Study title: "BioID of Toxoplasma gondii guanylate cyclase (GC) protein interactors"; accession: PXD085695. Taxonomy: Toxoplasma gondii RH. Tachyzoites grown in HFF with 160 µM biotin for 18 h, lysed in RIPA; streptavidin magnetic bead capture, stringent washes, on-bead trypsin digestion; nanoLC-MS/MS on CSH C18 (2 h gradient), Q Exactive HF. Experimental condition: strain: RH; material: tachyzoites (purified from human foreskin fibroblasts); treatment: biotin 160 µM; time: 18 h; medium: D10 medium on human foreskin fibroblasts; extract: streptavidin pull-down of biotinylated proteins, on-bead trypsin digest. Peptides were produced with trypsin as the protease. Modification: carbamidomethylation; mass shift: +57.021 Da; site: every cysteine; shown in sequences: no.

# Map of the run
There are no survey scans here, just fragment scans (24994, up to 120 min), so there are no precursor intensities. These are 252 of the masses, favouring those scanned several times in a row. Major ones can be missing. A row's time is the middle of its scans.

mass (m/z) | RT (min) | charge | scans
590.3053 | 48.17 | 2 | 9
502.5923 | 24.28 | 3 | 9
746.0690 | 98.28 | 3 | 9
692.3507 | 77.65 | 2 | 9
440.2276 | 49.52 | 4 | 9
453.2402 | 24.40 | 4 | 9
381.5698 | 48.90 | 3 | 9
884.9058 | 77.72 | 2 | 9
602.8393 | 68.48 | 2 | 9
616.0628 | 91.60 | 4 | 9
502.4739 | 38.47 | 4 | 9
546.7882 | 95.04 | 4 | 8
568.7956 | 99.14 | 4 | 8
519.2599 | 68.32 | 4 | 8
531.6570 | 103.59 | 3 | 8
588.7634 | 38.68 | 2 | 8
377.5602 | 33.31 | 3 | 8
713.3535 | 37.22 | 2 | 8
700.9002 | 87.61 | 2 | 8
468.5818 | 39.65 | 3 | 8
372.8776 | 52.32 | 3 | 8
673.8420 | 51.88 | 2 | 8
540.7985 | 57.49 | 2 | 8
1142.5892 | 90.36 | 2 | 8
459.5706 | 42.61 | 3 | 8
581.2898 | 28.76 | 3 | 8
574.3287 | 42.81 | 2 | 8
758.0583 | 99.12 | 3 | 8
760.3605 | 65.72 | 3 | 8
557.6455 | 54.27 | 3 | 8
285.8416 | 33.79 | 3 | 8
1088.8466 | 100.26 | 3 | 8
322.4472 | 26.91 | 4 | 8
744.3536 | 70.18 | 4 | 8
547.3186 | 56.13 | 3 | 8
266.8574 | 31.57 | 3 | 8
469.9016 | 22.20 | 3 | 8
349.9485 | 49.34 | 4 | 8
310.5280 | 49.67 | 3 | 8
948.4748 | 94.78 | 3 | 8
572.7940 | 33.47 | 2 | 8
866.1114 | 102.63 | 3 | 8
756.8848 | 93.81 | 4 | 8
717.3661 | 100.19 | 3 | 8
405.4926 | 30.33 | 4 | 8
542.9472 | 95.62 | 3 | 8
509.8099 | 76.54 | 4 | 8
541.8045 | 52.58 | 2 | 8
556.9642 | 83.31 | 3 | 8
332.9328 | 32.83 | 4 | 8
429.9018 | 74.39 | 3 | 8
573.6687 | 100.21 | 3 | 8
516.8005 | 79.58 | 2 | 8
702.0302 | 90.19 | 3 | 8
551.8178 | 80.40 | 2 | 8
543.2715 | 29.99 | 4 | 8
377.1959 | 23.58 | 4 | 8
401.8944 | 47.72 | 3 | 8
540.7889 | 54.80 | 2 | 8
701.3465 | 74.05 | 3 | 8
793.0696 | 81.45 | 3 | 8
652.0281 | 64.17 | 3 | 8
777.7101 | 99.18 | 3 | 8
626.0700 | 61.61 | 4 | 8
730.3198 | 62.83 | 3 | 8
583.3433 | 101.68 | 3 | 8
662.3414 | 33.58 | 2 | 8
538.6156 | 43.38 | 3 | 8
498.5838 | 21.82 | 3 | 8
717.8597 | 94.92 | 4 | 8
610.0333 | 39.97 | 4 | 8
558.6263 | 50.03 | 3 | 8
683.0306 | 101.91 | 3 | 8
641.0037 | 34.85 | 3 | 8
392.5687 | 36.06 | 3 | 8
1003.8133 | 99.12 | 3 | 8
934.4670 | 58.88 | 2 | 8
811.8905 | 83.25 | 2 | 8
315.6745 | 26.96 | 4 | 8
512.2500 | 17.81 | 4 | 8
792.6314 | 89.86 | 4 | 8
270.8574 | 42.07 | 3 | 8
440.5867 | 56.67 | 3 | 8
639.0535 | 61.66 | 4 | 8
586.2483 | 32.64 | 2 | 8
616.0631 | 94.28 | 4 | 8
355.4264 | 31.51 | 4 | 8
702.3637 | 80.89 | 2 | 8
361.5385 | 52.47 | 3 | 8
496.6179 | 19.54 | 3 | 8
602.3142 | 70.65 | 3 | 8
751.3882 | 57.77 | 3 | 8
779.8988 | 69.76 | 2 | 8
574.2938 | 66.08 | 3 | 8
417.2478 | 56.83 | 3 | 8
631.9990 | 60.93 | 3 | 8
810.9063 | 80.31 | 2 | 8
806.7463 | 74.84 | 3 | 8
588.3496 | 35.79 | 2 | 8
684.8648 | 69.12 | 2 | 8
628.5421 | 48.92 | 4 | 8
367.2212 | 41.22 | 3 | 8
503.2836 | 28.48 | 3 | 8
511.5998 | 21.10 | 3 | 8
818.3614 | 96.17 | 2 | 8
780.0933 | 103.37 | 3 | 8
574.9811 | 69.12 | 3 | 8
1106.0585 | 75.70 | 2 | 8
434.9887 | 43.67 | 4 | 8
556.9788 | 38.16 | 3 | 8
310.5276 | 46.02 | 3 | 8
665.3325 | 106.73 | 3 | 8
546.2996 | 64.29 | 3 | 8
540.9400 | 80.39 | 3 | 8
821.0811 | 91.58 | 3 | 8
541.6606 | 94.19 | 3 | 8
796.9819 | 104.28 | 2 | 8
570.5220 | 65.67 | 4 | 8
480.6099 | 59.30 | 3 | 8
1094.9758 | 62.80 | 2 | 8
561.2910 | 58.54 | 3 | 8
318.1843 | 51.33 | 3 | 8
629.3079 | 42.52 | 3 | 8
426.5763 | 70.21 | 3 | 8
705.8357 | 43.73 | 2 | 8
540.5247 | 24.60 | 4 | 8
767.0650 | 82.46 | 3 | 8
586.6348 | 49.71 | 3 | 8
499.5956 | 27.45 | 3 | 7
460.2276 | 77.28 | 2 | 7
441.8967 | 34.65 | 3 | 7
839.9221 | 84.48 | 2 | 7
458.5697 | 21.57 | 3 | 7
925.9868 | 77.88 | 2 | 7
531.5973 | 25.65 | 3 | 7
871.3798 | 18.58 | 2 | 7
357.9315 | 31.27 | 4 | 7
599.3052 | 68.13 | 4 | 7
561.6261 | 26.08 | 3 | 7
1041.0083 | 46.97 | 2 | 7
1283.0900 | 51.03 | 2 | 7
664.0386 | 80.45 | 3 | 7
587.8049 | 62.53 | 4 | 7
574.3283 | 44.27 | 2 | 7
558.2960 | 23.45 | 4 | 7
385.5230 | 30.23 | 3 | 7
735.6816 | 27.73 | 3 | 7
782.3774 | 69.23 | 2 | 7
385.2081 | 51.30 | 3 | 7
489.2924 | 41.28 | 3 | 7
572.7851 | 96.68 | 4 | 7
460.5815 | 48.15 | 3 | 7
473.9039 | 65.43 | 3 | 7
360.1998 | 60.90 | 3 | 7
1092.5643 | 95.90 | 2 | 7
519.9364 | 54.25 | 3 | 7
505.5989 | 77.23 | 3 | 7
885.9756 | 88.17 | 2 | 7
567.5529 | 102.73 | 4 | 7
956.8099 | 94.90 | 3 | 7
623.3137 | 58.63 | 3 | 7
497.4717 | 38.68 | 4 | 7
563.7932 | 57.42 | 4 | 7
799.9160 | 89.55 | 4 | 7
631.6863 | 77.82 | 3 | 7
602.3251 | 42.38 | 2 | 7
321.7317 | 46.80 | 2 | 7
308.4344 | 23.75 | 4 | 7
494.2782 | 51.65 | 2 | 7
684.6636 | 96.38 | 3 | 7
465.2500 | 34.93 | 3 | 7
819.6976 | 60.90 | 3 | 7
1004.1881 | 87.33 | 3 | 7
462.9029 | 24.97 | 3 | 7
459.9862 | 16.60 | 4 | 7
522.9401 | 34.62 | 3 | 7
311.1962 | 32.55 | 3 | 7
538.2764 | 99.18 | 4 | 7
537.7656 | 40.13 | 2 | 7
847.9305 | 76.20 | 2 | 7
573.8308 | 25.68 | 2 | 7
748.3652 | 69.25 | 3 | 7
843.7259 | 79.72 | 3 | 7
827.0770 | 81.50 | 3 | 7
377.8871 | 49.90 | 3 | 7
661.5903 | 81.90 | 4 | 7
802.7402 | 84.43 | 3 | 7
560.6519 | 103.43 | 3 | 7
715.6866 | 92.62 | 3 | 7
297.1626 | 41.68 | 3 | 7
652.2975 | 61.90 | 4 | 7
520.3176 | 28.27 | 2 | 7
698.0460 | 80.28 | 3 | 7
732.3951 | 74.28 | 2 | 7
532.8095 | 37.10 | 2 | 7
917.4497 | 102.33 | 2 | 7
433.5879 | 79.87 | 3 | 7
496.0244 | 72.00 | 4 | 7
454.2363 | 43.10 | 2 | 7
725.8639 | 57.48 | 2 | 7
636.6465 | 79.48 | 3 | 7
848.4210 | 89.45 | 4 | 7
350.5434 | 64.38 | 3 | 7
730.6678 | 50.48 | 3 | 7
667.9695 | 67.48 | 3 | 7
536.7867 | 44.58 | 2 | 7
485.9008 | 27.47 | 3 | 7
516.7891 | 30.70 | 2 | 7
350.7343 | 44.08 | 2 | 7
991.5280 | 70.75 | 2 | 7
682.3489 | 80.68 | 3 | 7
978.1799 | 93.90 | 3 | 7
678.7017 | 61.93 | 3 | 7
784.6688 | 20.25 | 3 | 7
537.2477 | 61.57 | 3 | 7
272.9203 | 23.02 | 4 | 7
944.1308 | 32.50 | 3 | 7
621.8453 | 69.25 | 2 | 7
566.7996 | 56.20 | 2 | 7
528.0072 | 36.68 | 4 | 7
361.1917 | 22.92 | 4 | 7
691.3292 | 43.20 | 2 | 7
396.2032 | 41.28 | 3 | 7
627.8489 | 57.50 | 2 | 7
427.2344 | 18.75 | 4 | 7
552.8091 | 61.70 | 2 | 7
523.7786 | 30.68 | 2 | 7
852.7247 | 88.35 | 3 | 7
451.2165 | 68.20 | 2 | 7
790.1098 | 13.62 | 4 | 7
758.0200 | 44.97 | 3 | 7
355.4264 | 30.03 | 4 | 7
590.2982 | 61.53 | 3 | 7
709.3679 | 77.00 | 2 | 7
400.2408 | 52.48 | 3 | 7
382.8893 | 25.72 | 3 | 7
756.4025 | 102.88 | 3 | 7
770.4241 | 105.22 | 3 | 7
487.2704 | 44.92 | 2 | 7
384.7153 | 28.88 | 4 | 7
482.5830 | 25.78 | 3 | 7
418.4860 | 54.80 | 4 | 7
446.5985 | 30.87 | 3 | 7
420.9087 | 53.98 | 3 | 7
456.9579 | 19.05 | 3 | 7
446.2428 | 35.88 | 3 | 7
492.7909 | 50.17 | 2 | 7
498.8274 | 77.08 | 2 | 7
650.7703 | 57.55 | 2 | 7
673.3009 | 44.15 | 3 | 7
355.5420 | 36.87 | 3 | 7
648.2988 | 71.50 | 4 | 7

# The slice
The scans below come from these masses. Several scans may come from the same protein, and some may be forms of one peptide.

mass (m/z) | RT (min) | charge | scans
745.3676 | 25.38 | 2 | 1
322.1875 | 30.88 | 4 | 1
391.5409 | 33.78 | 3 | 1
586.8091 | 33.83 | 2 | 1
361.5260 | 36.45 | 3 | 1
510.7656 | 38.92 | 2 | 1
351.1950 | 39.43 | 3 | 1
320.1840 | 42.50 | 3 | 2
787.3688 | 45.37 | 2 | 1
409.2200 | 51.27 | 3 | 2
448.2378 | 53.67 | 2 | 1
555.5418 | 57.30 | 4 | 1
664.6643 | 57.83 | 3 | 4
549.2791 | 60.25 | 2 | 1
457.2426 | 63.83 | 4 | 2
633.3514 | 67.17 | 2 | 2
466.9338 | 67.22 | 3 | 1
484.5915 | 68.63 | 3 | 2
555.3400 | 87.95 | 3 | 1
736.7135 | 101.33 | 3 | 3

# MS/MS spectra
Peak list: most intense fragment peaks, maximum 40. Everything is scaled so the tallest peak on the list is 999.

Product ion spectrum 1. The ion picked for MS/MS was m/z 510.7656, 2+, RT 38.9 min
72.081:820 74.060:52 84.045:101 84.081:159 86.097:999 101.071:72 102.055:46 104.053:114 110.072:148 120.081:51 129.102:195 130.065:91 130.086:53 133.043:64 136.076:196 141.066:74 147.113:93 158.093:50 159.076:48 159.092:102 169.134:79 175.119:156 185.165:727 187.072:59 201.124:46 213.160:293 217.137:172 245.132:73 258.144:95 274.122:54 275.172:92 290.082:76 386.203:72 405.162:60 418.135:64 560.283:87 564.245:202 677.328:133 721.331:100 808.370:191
Possible sequences:
  VLMLCEQK (99%)
Identified fragments:
147.113 → y(1)+
275.172 → y(2)+
564.245 → y(4)+
677.328 → y(5)+
808.370 → y(6)+
213.160 → b(2)+
129.102 → y(1)-H2O+
130.086 → y(1)-NH3+
258.144 → y(2)-NH3+
386.203 → y(3)-H2O+
185.165 → a(2)+
217.137 → int LM-CO
245.132 → int LM
274.122 → int LC
290.082 → int CE
405.162 → int MLC
72.081 → immonium V
84.045 → immonium E-H2O
84.081 → immonium K-NH3
86.097 → immonium L/I
101.071 → immonium Q
102.055 → immonium E
104.053 → immonium M
133.043 → immonium C(cam)

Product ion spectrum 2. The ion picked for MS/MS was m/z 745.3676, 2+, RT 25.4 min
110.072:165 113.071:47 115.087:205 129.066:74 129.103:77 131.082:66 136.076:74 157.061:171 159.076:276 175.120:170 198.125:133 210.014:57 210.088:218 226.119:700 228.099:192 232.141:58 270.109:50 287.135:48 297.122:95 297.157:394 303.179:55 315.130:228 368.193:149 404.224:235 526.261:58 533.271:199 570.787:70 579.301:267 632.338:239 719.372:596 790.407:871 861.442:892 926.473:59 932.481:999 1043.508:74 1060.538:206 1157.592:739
Possible sequences:
  ASSSPQAAASVETAGR (99%)
Identified fragments:
175.120 → y(1)+
232.141 → y(2)+
303.179 → y(3)+
404.224 → y(4)+
533.271 → y(5)+
632.338 → y(6)+
719.372 → y(7)+
790.407 → y(8)+
861.442 → y(9)+
932.481 → y(10)+
1060.538 → y(11)+
1157.592 → y(12)+
579.301 → y(12)++
159.076 → b(2)+
1043.508 → y(11)-NH3+
570.787 → y(12)-NH3++
228.099 → b(3)-H2O+
315.130 → b(4)-H2O+
131.082 → a(2)+
129.066 → int AG
198.125 → int PQ-CO
226.119 → int PQ
297.157 → int PQA
368.193 → int PQAA
526.261 → int PQAAAS

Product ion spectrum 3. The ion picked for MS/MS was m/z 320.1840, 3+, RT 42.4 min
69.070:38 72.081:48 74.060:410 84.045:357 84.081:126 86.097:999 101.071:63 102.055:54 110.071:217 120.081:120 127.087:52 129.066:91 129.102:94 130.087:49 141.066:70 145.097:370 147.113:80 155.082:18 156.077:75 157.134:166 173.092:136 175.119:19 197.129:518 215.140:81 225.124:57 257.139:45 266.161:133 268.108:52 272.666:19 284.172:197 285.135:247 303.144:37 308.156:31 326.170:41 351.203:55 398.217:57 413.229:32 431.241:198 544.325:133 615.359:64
Possible sequences:
  ELTAIFHK (99%)
Identified fragments:
147.113 → y(1)+
74.060 → y(1)++
284.172 → y(2)+
431.241 → y(3)+
544.325 → y(4)+
272.666 → y(4)++
615.359 → y(5)+
129.102 → y(1)-H2O+
130.087 → y(1)-NH3+
266.161 → y(2)-H2O+
413.229 → y(3)-H2O+
225.124 → b(2)-H2O+
326.170 → b(3)-H2O+
102.055 → a(1)+
215.140 → a(2)+
145.097 → int TA-CO
155.082 → int TA-H2O
173.092 → int TA
257.139 → int FH-CO
285.135 → int FH
398.217 → int IFH
84.045 → immonium E-H2O
84.081 → immonium K-NH3
86.097 → immonium L/I
110.071 → immonium H
120.081 → immonium F

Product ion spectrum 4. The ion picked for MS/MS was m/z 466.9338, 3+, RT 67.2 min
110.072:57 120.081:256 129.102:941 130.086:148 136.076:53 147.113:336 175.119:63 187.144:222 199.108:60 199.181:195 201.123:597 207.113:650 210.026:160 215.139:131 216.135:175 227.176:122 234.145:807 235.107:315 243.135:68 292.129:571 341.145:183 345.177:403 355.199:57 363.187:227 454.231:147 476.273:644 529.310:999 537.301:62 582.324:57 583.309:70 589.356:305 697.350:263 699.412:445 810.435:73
Possible sequences:
  DLKPENLLLESK (99%)
Identified fragments:
147.113 → y(1)+
234.145 → y(2)+
363.187 → y(3)+
476.273 → y(4)+
589.356 → y(5)+
583.309 → b(5)+
697.350 → b(6)+
810.435 → b(7)+
129.102 → y(1)-H2O+
130.086 → y(1)-NH3+
216.135 → y(2)-H2O+
345.177 → y(3)-H2O+
201.123 → a(2)+
199.181 → int LL-CO
215.139 → int LE-CO
227.176 → int LL
243.135 → int LE
341.145 → int PEN
355.199 → int KPE
454.231 → int PENL

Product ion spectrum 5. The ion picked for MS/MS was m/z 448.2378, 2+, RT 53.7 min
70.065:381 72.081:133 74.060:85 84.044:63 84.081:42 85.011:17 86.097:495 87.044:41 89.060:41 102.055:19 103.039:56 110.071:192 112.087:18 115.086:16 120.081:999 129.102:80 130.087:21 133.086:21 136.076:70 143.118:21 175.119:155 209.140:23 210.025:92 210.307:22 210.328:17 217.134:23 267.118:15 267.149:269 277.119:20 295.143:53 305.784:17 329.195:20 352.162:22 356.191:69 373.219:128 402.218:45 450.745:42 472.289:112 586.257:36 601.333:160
Possible sequences:
  FFEVPTR (98%)
Identified fragments:
175.119 → y(1)+
373.219 → y(3)+
472.289 → y(4)+
601.333 → y(5)+
295.143 → b(2)+
356.191 → y(3)-NH3+
267.149 → a(2)+
277.119 → int FE
70.065 → immonium P
72.081 → immonium V
74.060 → immonium T
84.044 → immonium E-H2O
102.055 → immonium E
112.087 → immonium R-NH3
120.081 → immonium F

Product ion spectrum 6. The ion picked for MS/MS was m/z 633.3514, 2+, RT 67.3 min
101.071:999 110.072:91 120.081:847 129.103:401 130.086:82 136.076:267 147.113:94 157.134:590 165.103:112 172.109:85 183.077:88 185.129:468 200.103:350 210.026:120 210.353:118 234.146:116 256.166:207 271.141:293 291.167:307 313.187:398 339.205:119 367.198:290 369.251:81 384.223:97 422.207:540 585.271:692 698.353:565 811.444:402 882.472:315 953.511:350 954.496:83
Possible sequences:
  LAQAALLYMGSK (99%)
Identified fragments:
147.113 → y(1)+
234.146 → y(2)+
291.167 → y(3)+
422.207 → y(4)+
585.271 → y(5)+
698.353 → y(6)+
811.444 → y(7)+
882.472 → y(8)+
953.511 → y(9)+
185.129 → b(2)+
313.187 → b(3)+
384.223 → b(4)+
129.103 → y(1)-H2O+
130.086 → y(1)-NH3+
367.198 → b(4)-NH3+
157.134 → a(2)+
172.109 → int AQ-CO
200.103 → int AQ
256.166 → int AAL
271.141 → int AQA
369.251 → int AALL
101.071 → immonium Q
136.076 → immonium Y

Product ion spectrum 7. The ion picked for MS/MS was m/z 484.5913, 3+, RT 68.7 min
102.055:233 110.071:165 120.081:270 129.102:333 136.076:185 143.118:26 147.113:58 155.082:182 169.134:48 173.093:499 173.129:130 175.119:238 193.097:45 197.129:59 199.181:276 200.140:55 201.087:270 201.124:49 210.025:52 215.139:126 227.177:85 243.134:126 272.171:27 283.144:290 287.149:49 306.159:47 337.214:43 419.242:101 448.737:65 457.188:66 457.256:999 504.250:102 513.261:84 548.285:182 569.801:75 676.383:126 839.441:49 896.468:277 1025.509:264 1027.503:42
Possible sequences:
  AELIEGYKELMR (99%)
Identified fragments:
175.119 → y(1)+
306.159 → y(2)+
419.242 → y(3)+
548.285 → y(4)+
676.383 → y(5)+
839.441 → y(6)+
896.468 → y(7)+
448.737 → y(7)++
1025.509 → y(8)+
513.261 → y(8)++
569.801 → y(9)++
201.087 → b(2)+
504.250 → y(8)-H2O++
173.093 → a(2)+
199.181 → int LI-CO
215.139 → int EL-CO
227.177 → int LI
243.134 → int EL
102.055 → immonium E
136.076 → immonium Y

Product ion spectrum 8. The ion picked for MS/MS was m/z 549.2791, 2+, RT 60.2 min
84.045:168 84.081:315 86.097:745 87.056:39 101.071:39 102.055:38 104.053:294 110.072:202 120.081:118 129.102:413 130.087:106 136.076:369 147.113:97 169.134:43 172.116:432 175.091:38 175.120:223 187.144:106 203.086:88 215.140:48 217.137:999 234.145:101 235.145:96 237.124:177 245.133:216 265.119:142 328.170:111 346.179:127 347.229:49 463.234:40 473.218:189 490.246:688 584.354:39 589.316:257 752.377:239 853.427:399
Possible sequences:
  MLTYVPSMR (99%)
Identified fragments:
175.120 → y(1)+
490.246 → y(4)+
589.316 → y(5)+
752.377 → y(6)+
853.427 → y(7)+
245.133 → b(2)+
346.179 → b(3)+
473.218 → y(4)-NH3+
328.170 → b(3)-H2O+
217.137 → a(2)+
187.144 → int LT-CO
215.140 → int LT
237.124 → int TY-CO
265.119 → int TY
86.097 → immonium L/I
104.053 → immonium M
136.076 → immonium Y

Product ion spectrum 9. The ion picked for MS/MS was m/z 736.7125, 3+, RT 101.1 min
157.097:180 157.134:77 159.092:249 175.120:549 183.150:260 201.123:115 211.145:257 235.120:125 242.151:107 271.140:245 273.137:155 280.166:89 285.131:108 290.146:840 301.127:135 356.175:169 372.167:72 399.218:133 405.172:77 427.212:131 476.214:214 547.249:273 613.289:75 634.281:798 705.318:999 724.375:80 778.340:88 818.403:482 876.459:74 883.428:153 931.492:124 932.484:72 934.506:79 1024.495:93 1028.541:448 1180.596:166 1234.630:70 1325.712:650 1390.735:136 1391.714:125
Possible sequences:
  GVNWAAFHPSLPLIASAADDR (99%)
Identified fragments:
175.120 → y(1)+
290.146 → y(2)+
405.172 → y(3)+
476.214 → y(4)+
547.249 → y(5)+
634.281 → y(6)+
705.318 → y(7)+
818.403 → y(8)+
931.492 → y(9)+
1028.541 → y(10)+
1325.712 → y(13)+
876.459 → y(17)++
157.097 → b(2)+
271.140 → b(3)+
883.428 → b(8)+
1180.596 → b(11)+
1390.735 → b(13)+
183.150 → int LP-CO
201.123 → int SL
211.145 → int LP
235.120 → int HP
356.175 → int AFH
372.167 → int NWA
427.212 → int AAFH
159.092 → immonium W

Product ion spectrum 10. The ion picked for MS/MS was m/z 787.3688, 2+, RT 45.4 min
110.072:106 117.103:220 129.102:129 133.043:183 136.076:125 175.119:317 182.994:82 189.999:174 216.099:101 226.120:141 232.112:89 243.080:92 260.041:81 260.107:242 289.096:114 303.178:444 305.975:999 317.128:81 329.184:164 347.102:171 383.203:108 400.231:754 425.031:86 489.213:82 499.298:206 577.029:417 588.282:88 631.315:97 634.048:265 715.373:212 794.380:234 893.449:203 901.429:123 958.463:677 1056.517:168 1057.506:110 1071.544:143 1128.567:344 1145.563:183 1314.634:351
Possible sequences:
  VCGEGLGDASEVPGAR (99%)
Identified fragments:
175.119 → y(1)+
303.178 → y(3)+
400.231 → y(4)+
499.298 → y(5)+
715.373 → y(7)+
958.463 → y(10)+
1071.544 → y(11)+
1128.567 → y(12)+
1314.634 → y(14)+
260.107 → b(2)+
317.128 → b(3)+
383.203 → y(4)-NH3+
232.112 → a(2)+
226.120 → int PGA
347.102 → int CGE
133.043 → immonium C(cam)

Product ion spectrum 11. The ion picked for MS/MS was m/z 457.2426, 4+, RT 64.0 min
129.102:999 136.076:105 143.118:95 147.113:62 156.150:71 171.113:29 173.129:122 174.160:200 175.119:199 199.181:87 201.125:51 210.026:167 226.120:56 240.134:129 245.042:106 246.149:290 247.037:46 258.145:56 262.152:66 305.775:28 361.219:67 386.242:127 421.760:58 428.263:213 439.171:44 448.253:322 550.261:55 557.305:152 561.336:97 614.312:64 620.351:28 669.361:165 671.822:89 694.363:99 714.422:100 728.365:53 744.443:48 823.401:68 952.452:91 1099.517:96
Possible sequences:
  IGSLIDKFEEHEGPVR (99%)
Identified fragments:
175.119 → y(1)+
428.263 → y(4)+
557.305 → y(5)+
694.363 → y(6)+
823.401 → y(7)+
952.452 → y(8)+
1099.517 → y(9)+
550.261 → y(9)++
614.312 → y(10)++
671.822 → y(11)++
171.113 → b(2)+
258.145 → b(3)+
728.365 → b(13)++
240.134 → b(3)-H2O+
143.118 → a(2)+

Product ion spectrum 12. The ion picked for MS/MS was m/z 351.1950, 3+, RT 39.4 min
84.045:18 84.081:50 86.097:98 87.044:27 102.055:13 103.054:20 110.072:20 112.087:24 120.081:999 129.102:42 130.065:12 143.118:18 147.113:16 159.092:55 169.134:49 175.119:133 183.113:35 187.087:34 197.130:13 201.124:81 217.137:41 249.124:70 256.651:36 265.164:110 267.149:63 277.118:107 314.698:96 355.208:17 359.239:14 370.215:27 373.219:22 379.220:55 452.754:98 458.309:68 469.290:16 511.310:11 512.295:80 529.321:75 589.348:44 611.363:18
Possible sequences:
  FFEVPTRR (99%)
Identified fragments:
175.119 → y(1)+
529.321 → y(4)+
265.164 → y(4)++
314.698 → y(5)++
379.220 → y(6)++
452.754 → y(7)++
511.310 → y(4)-H2O+
512.295 → y(4)-NH3+
256.651 → y(4)-NH3++
611.363 → y(5)-NH3+
370.215 → y(6)-H2O++
267.149 → a(2)+
169.134 → int VP-CO
197.130 → int VP
249.124 → int FE-CO
277.118 → int FE
355.208 → int PTR
84.045 → immonium E-H2O
102.055 → immonium E
112.087 → immonium R-NH3
120.081 → immonium F

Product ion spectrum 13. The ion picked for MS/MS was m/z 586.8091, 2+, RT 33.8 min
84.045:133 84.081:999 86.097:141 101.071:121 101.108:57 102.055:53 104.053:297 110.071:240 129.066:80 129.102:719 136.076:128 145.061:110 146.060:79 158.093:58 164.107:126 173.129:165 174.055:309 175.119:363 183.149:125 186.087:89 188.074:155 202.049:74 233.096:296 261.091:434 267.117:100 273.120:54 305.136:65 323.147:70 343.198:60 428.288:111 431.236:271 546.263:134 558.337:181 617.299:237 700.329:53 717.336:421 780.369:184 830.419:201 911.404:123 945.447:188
Possible sequences:
  KVDLPCAVDR (90%)
Identified fragments:
175.119 → y(1)+
717.336 → y(6)+
830.419 → y(7)+
945.447 → y(8)+
343.198 → b(3)+
158.093 → y(1)-NH3+
273.120 → y(2)-NH3+
101.108 → a(1)+
84.081 → immonium K-NH3
86.097 → immonium L/I
Another precursor seems to contribute: MEMYADANAR (2+, m/z 586.25): b(2)+ 261.091, y(4)+ 431.236, y(5)+ 546.263, y(6)+ 617.299, y(7)+ 780.369, y(8)+ 911.404

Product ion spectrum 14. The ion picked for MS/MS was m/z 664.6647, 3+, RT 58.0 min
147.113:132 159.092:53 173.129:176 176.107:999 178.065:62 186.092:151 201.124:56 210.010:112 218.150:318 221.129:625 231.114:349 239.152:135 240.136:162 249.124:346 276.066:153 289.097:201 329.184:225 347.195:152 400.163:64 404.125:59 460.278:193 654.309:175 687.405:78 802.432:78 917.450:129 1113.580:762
Possible sequences:
  FTVDCQKPVDDNIIEAK (99%)
Identified fragments:
147.113 → y(1)+
218.150 → y(2)+
347.195 → y(3)+
460.278 → y(4)+
687.405 → y(6)+
802.432 → y(7)+
1113.580 → y(10)+
249.124 → b(2)+
201.124 → y(2)-NH3+
329.184 → y(3)-H2O+
231.114 → b(2)-H2O+
221.129 → a(2)+
276.066 → int DC
289.097 → int CQ
404.125 → int DCQ
654.309 → int PVDDNI

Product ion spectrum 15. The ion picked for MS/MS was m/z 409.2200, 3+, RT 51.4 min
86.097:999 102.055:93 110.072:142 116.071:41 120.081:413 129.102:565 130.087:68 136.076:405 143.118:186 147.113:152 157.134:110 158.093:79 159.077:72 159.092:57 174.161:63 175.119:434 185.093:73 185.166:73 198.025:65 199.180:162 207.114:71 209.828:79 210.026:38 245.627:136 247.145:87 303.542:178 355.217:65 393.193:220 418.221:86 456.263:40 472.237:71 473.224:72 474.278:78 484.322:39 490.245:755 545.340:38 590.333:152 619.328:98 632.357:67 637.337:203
Relative to scan 8, this peptide measures about 128.09 Da heavier. Shared peaks include that scan's y(1)+ and y(4)+. Moved by the same mass: scan 8's b(3)+ to 474.278 (b(4)+ here).
Possible sequences:
  KMLTYVPSMR (99%)
Identified fragments:
175.119 → y(1)+
393.193 → y(3)+
490.245 → y(4)+
245.627 → y(4)++
474.278 → b(4)+
637.337 → b(5)+
158.093 → y(1)-NH3+
472.237 → y(4)-H2O+
473.224 → y(4)-NH3+
355.217 → b(3)-H2O+
456.263 → b(4)-H2O+
619.328 → b(5)-H2O+
185.093 → int PS
86.097 → immonium L/I
136.076 → immonium Y

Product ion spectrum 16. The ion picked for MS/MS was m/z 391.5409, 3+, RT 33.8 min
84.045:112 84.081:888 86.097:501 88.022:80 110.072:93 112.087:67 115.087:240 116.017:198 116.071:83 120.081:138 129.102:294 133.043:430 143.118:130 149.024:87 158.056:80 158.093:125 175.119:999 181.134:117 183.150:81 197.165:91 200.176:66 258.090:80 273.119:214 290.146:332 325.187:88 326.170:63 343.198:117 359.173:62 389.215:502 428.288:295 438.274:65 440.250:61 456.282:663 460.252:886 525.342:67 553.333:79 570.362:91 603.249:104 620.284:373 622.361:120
Possible sequences:
  KVDLPCAVDR (99%)
Identified fragments:
175.119 → y(1)+
290.146 → y(2)+
389.215 → y(3)+
460.252 → y(4)+
620.284 → y(5)+
359.173 → y(6)++
343.198 → b(3)+
456.282 → b(4)+
553.333 → b(5)+
158.093 → y(1)-NH3+
273.119 → y(2)-NH3+
325.187 → b(3)-H2O+
326.170 → b(3)-NH3+
438.274 → b(4)-H2O+
200.176 → a(2)+
428.288 → a(4)+
525.342 → a(5)+
258.090 → int PC
84.081 → immonium K-NH3
86.097 → immonium L/I
112.087 → immonium R-NH3
133.043 → immonium C(cam)

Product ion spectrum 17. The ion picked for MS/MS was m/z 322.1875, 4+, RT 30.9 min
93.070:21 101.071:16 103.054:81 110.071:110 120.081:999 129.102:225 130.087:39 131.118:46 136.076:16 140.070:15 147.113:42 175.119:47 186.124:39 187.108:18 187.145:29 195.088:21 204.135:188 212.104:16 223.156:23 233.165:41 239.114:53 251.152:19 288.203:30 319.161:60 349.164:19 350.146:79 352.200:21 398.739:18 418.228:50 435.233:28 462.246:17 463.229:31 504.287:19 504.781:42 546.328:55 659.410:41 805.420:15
Possible sequences:
  FLQTHIKVDGK (99%)
Identified fragments:
147.113 → y(1)+
204.135 → y(2)+
319.161 → y(3)+
418.228 → y(4)+
546.328 → y(5)+
659.410 → y(6)+
398.739 → y(7)++
129.102 → y(1)-H2O+
130.087 → y(1)-NH3+
186.124 → y(2)-H2O+
187.108 → y(2)-NH3+
504.287 → y(9)-H2O++
504.781 → y(9)-NH3++
233.165 → a(2)+
223.156 → int HI-CO
239.114 → int TH
251.152 → int HI
352.200 → int THI
101.071 → immonium Q
110.071 → immonium H
120.081 → immonium F

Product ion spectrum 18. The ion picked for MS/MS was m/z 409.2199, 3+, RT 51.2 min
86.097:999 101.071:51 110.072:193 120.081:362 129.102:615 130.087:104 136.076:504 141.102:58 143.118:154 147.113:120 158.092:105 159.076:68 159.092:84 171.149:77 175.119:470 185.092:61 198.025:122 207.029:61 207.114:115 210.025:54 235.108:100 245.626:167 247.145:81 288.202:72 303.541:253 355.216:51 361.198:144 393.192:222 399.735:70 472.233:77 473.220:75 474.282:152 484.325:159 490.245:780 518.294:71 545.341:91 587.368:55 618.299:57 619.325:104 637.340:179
The same precursor as scan 15 and at about the same time. The peaks in common include that scan's b(5)+, y(1)+, y(3)+, y(4)+ and y(4)++.
Possible sequences:
  KMLTYVPSMR (99%)
Identified fragments:
175.119 → y(1)+
393.192 → y(3)+
490.245 → y(4)+
245.626 → y(4)++
637.340 → b(5)+
158.092 → y(1)-NH3+
472.233 → y(4)-H2O+
473.220 → y(4)-NH3+
355.216 → b(3)-H2O+
619.325 → b(5)-H2O+
185.092 → int PS
86.097 → immonium L/I
136.076 → immonium Y

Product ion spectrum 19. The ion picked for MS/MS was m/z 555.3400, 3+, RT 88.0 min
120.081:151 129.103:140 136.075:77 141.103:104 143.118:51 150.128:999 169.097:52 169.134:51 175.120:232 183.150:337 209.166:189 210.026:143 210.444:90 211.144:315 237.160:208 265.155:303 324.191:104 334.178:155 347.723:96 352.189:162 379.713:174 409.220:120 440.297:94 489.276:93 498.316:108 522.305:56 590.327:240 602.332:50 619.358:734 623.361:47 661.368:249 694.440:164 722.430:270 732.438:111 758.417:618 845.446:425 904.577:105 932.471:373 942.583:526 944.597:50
Possible sequences:
  VALRNPAPLLPIFSR (99%)
Identified fragments:
175.120 → y(1)+
409.220 → y(3)+
522.305 → y(4)+
619.358 → y(5)+
732.438 → y(6)+
942.583 → y(8)+
440.297 → b(4)+
722.430 → b(7)+
602.332 → y(5)-NH3+
143.118 → a(2)+
694.440 → a(7)+
120.081 → immonium F

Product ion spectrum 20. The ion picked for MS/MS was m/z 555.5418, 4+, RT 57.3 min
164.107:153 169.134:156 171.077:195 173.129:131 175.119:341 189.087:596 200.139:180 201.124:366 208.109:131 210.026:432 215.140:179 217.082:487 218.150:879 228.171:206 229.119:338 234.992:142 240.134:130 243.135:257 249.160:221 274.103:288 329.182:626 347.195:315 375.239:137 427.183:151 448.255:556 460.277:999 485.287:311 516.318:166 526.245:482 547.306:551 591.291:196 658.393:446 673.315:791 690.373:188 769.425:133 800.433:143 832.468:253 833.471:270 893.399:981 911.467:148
Against scan 14, this peptide measures about 227.17 Da heavier. The peaks in common include that scan's y(2)+, y(3)+ and y(4)+.
Possible sequences:
  VKFTVDCQKPVDDNIIEAK (90%)
Identified fragments:
218.150 → y(2)+
347.195 → y(3)+
460.277 → y(4)+
228.171 → b(2)+
375.239 → b(3)+
200.139 → y(2)-H2O+
201.124 → y(2)-NH3+
329.182 → y(3)-H2O+
427.183 → int PVDD

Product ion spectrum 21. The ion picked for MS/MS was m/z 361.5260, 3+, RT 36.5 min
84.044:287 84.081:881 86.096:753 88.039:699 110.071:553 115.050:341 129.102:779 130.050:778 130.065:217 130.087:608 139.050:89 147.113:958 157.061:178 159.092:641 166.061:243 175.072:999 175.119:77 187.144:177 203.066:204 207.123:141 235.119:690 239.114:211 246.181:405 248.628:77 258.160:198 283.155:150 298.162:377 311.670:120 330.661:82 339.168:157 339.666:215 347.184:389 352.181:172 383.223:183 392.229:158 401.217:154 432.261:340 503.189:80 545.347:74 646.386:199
Possible sequences:
  DSPHTLWVK (99%)
Identified fragments:
147.113 → y(1)+
246.181 → y(2)+
432.261 → y(3)+
545.347 → y(4)+
646.386 → y(5)+
392.229 → y(6)++
203.066 → b(2)+
129.102 → y(1)-H2O+
130.087 → y(1)-NH3+
383.223 → y(6)-H2O++
88.039 → a(1)+
175.072 → a(2)+
207.123 → int PH-CO
235.119 → int PH
239.114 → int HT
401.217 → int TLW
84.081 → immonium K-NH3
86.096 → immonium L/I
110.071 → immonium H
159.092 → immonium W

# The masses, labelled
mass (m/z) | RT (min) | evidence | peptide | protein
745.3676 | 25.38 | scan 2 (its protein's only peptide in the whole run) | ASSSPQAAASVETAGR | Adapter-related protein (V4ZCH6) (rests on one peptide)
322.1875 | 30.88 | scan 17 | FLQTHIKVDGK | Large ribosomal subunit protein eL22 (B9PNF3)
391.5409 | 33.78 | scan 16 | KVDLPCAVDR | Coatomer alpha subunit, putative (B9QK32)
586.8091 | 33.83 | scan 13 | KVDLPCAVDR | Coatomer alpha subunit, putative (B9QK32)
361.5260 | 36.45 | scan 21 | DSPHTLWVK | Coatomer alpha subunit, putative (B9QK32)
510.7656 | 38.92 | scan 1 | VLMLCEQK | Coatomer alpha subunit, putative (B9QK32)
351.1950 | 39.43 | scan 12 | FFEVPTRR | Coatomer alpha subunit, putative (B9QK32)
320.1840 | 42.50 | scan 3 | ELTAIFHK | non-specific serine/threonine protein kinase (A0A125YH31)
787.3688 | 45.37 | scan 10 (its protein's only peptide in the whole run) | VCGEGLGDASEVPGAR | Pre-rRNA processing protein (V4ZJY9) (rests on one peptide)
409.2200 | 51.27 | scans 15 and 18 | KMLTYVPSMR | non-specific serine/threonine protein kinase (A0A125YH31)
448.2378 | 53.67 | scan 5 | FFEVPTR | Coatomer alpha subunit, putative (B9QK32)
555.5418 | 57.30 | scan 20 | VKFTVDCQKPVDDNIIEAK | Large ribosomal subunit protein eL22 (B9PNF3)
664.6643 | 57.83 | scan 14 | FTVDCQKPVDDNIIEAK | Large ribosomal subunit protein eL22 (B9PNF3)
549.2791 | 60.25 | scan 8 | MLTYVPSMR | non-specific serine/threonine protein kinase (A0A125YH31)
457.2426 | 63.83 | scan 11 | IGSLIDKFEEHEGPVR | Coatomer alpha subunit, putative (B9QK32)
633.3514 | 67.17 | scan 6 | LAQAALLYMGSK | non-specific serine/threonine protein kinase (A0A125YH31)
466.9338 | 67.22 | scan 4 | DLKPENLLLESK | non-specific serine/threonine protein kinase (A0A125YH31)
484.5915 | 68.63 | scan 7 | AELIEGYKELMR | non-specific serine/threonine protein kinase (A0A125YH31)
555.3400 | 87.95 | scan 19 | VALRNPAPLLPIFSR | Coatomer alpha subunit, putative (B9QK32)
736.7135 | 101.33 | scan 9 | GVNWAAFHPSLPLIASAADDR | Coatomer alpha subunit, putative (B9QK32)

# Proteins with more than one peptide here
- Scans 1, 5, 9, 11, 12, 13, 16, 19 and 21: 8 peptides of Coatomer alpha subunit, putative (BN1205_090650, B9QK32). These scans cover residues 43-58, 218-238, 487-496, 515-522, 990-998, 1023-1037 and 1220-1227 of its 1300 residues.
- Scans 3, 4, 6, 7, 8, 15 and 18: 6 peptides of non-specific serine/threonine protein kinase (TGVEG_301440, A0A125YH31). These scans cover residues 174-185, 362-371, 414-425, 434-441 and 453-464 of its 582 residues.
- Scans 14, 17 and 20: 3 peptides of Large ribosomal subunit protein eL22 (BN1205_091810, B9PNF3). These scans cover residues 28-46 and 51-61 of its 133 residues.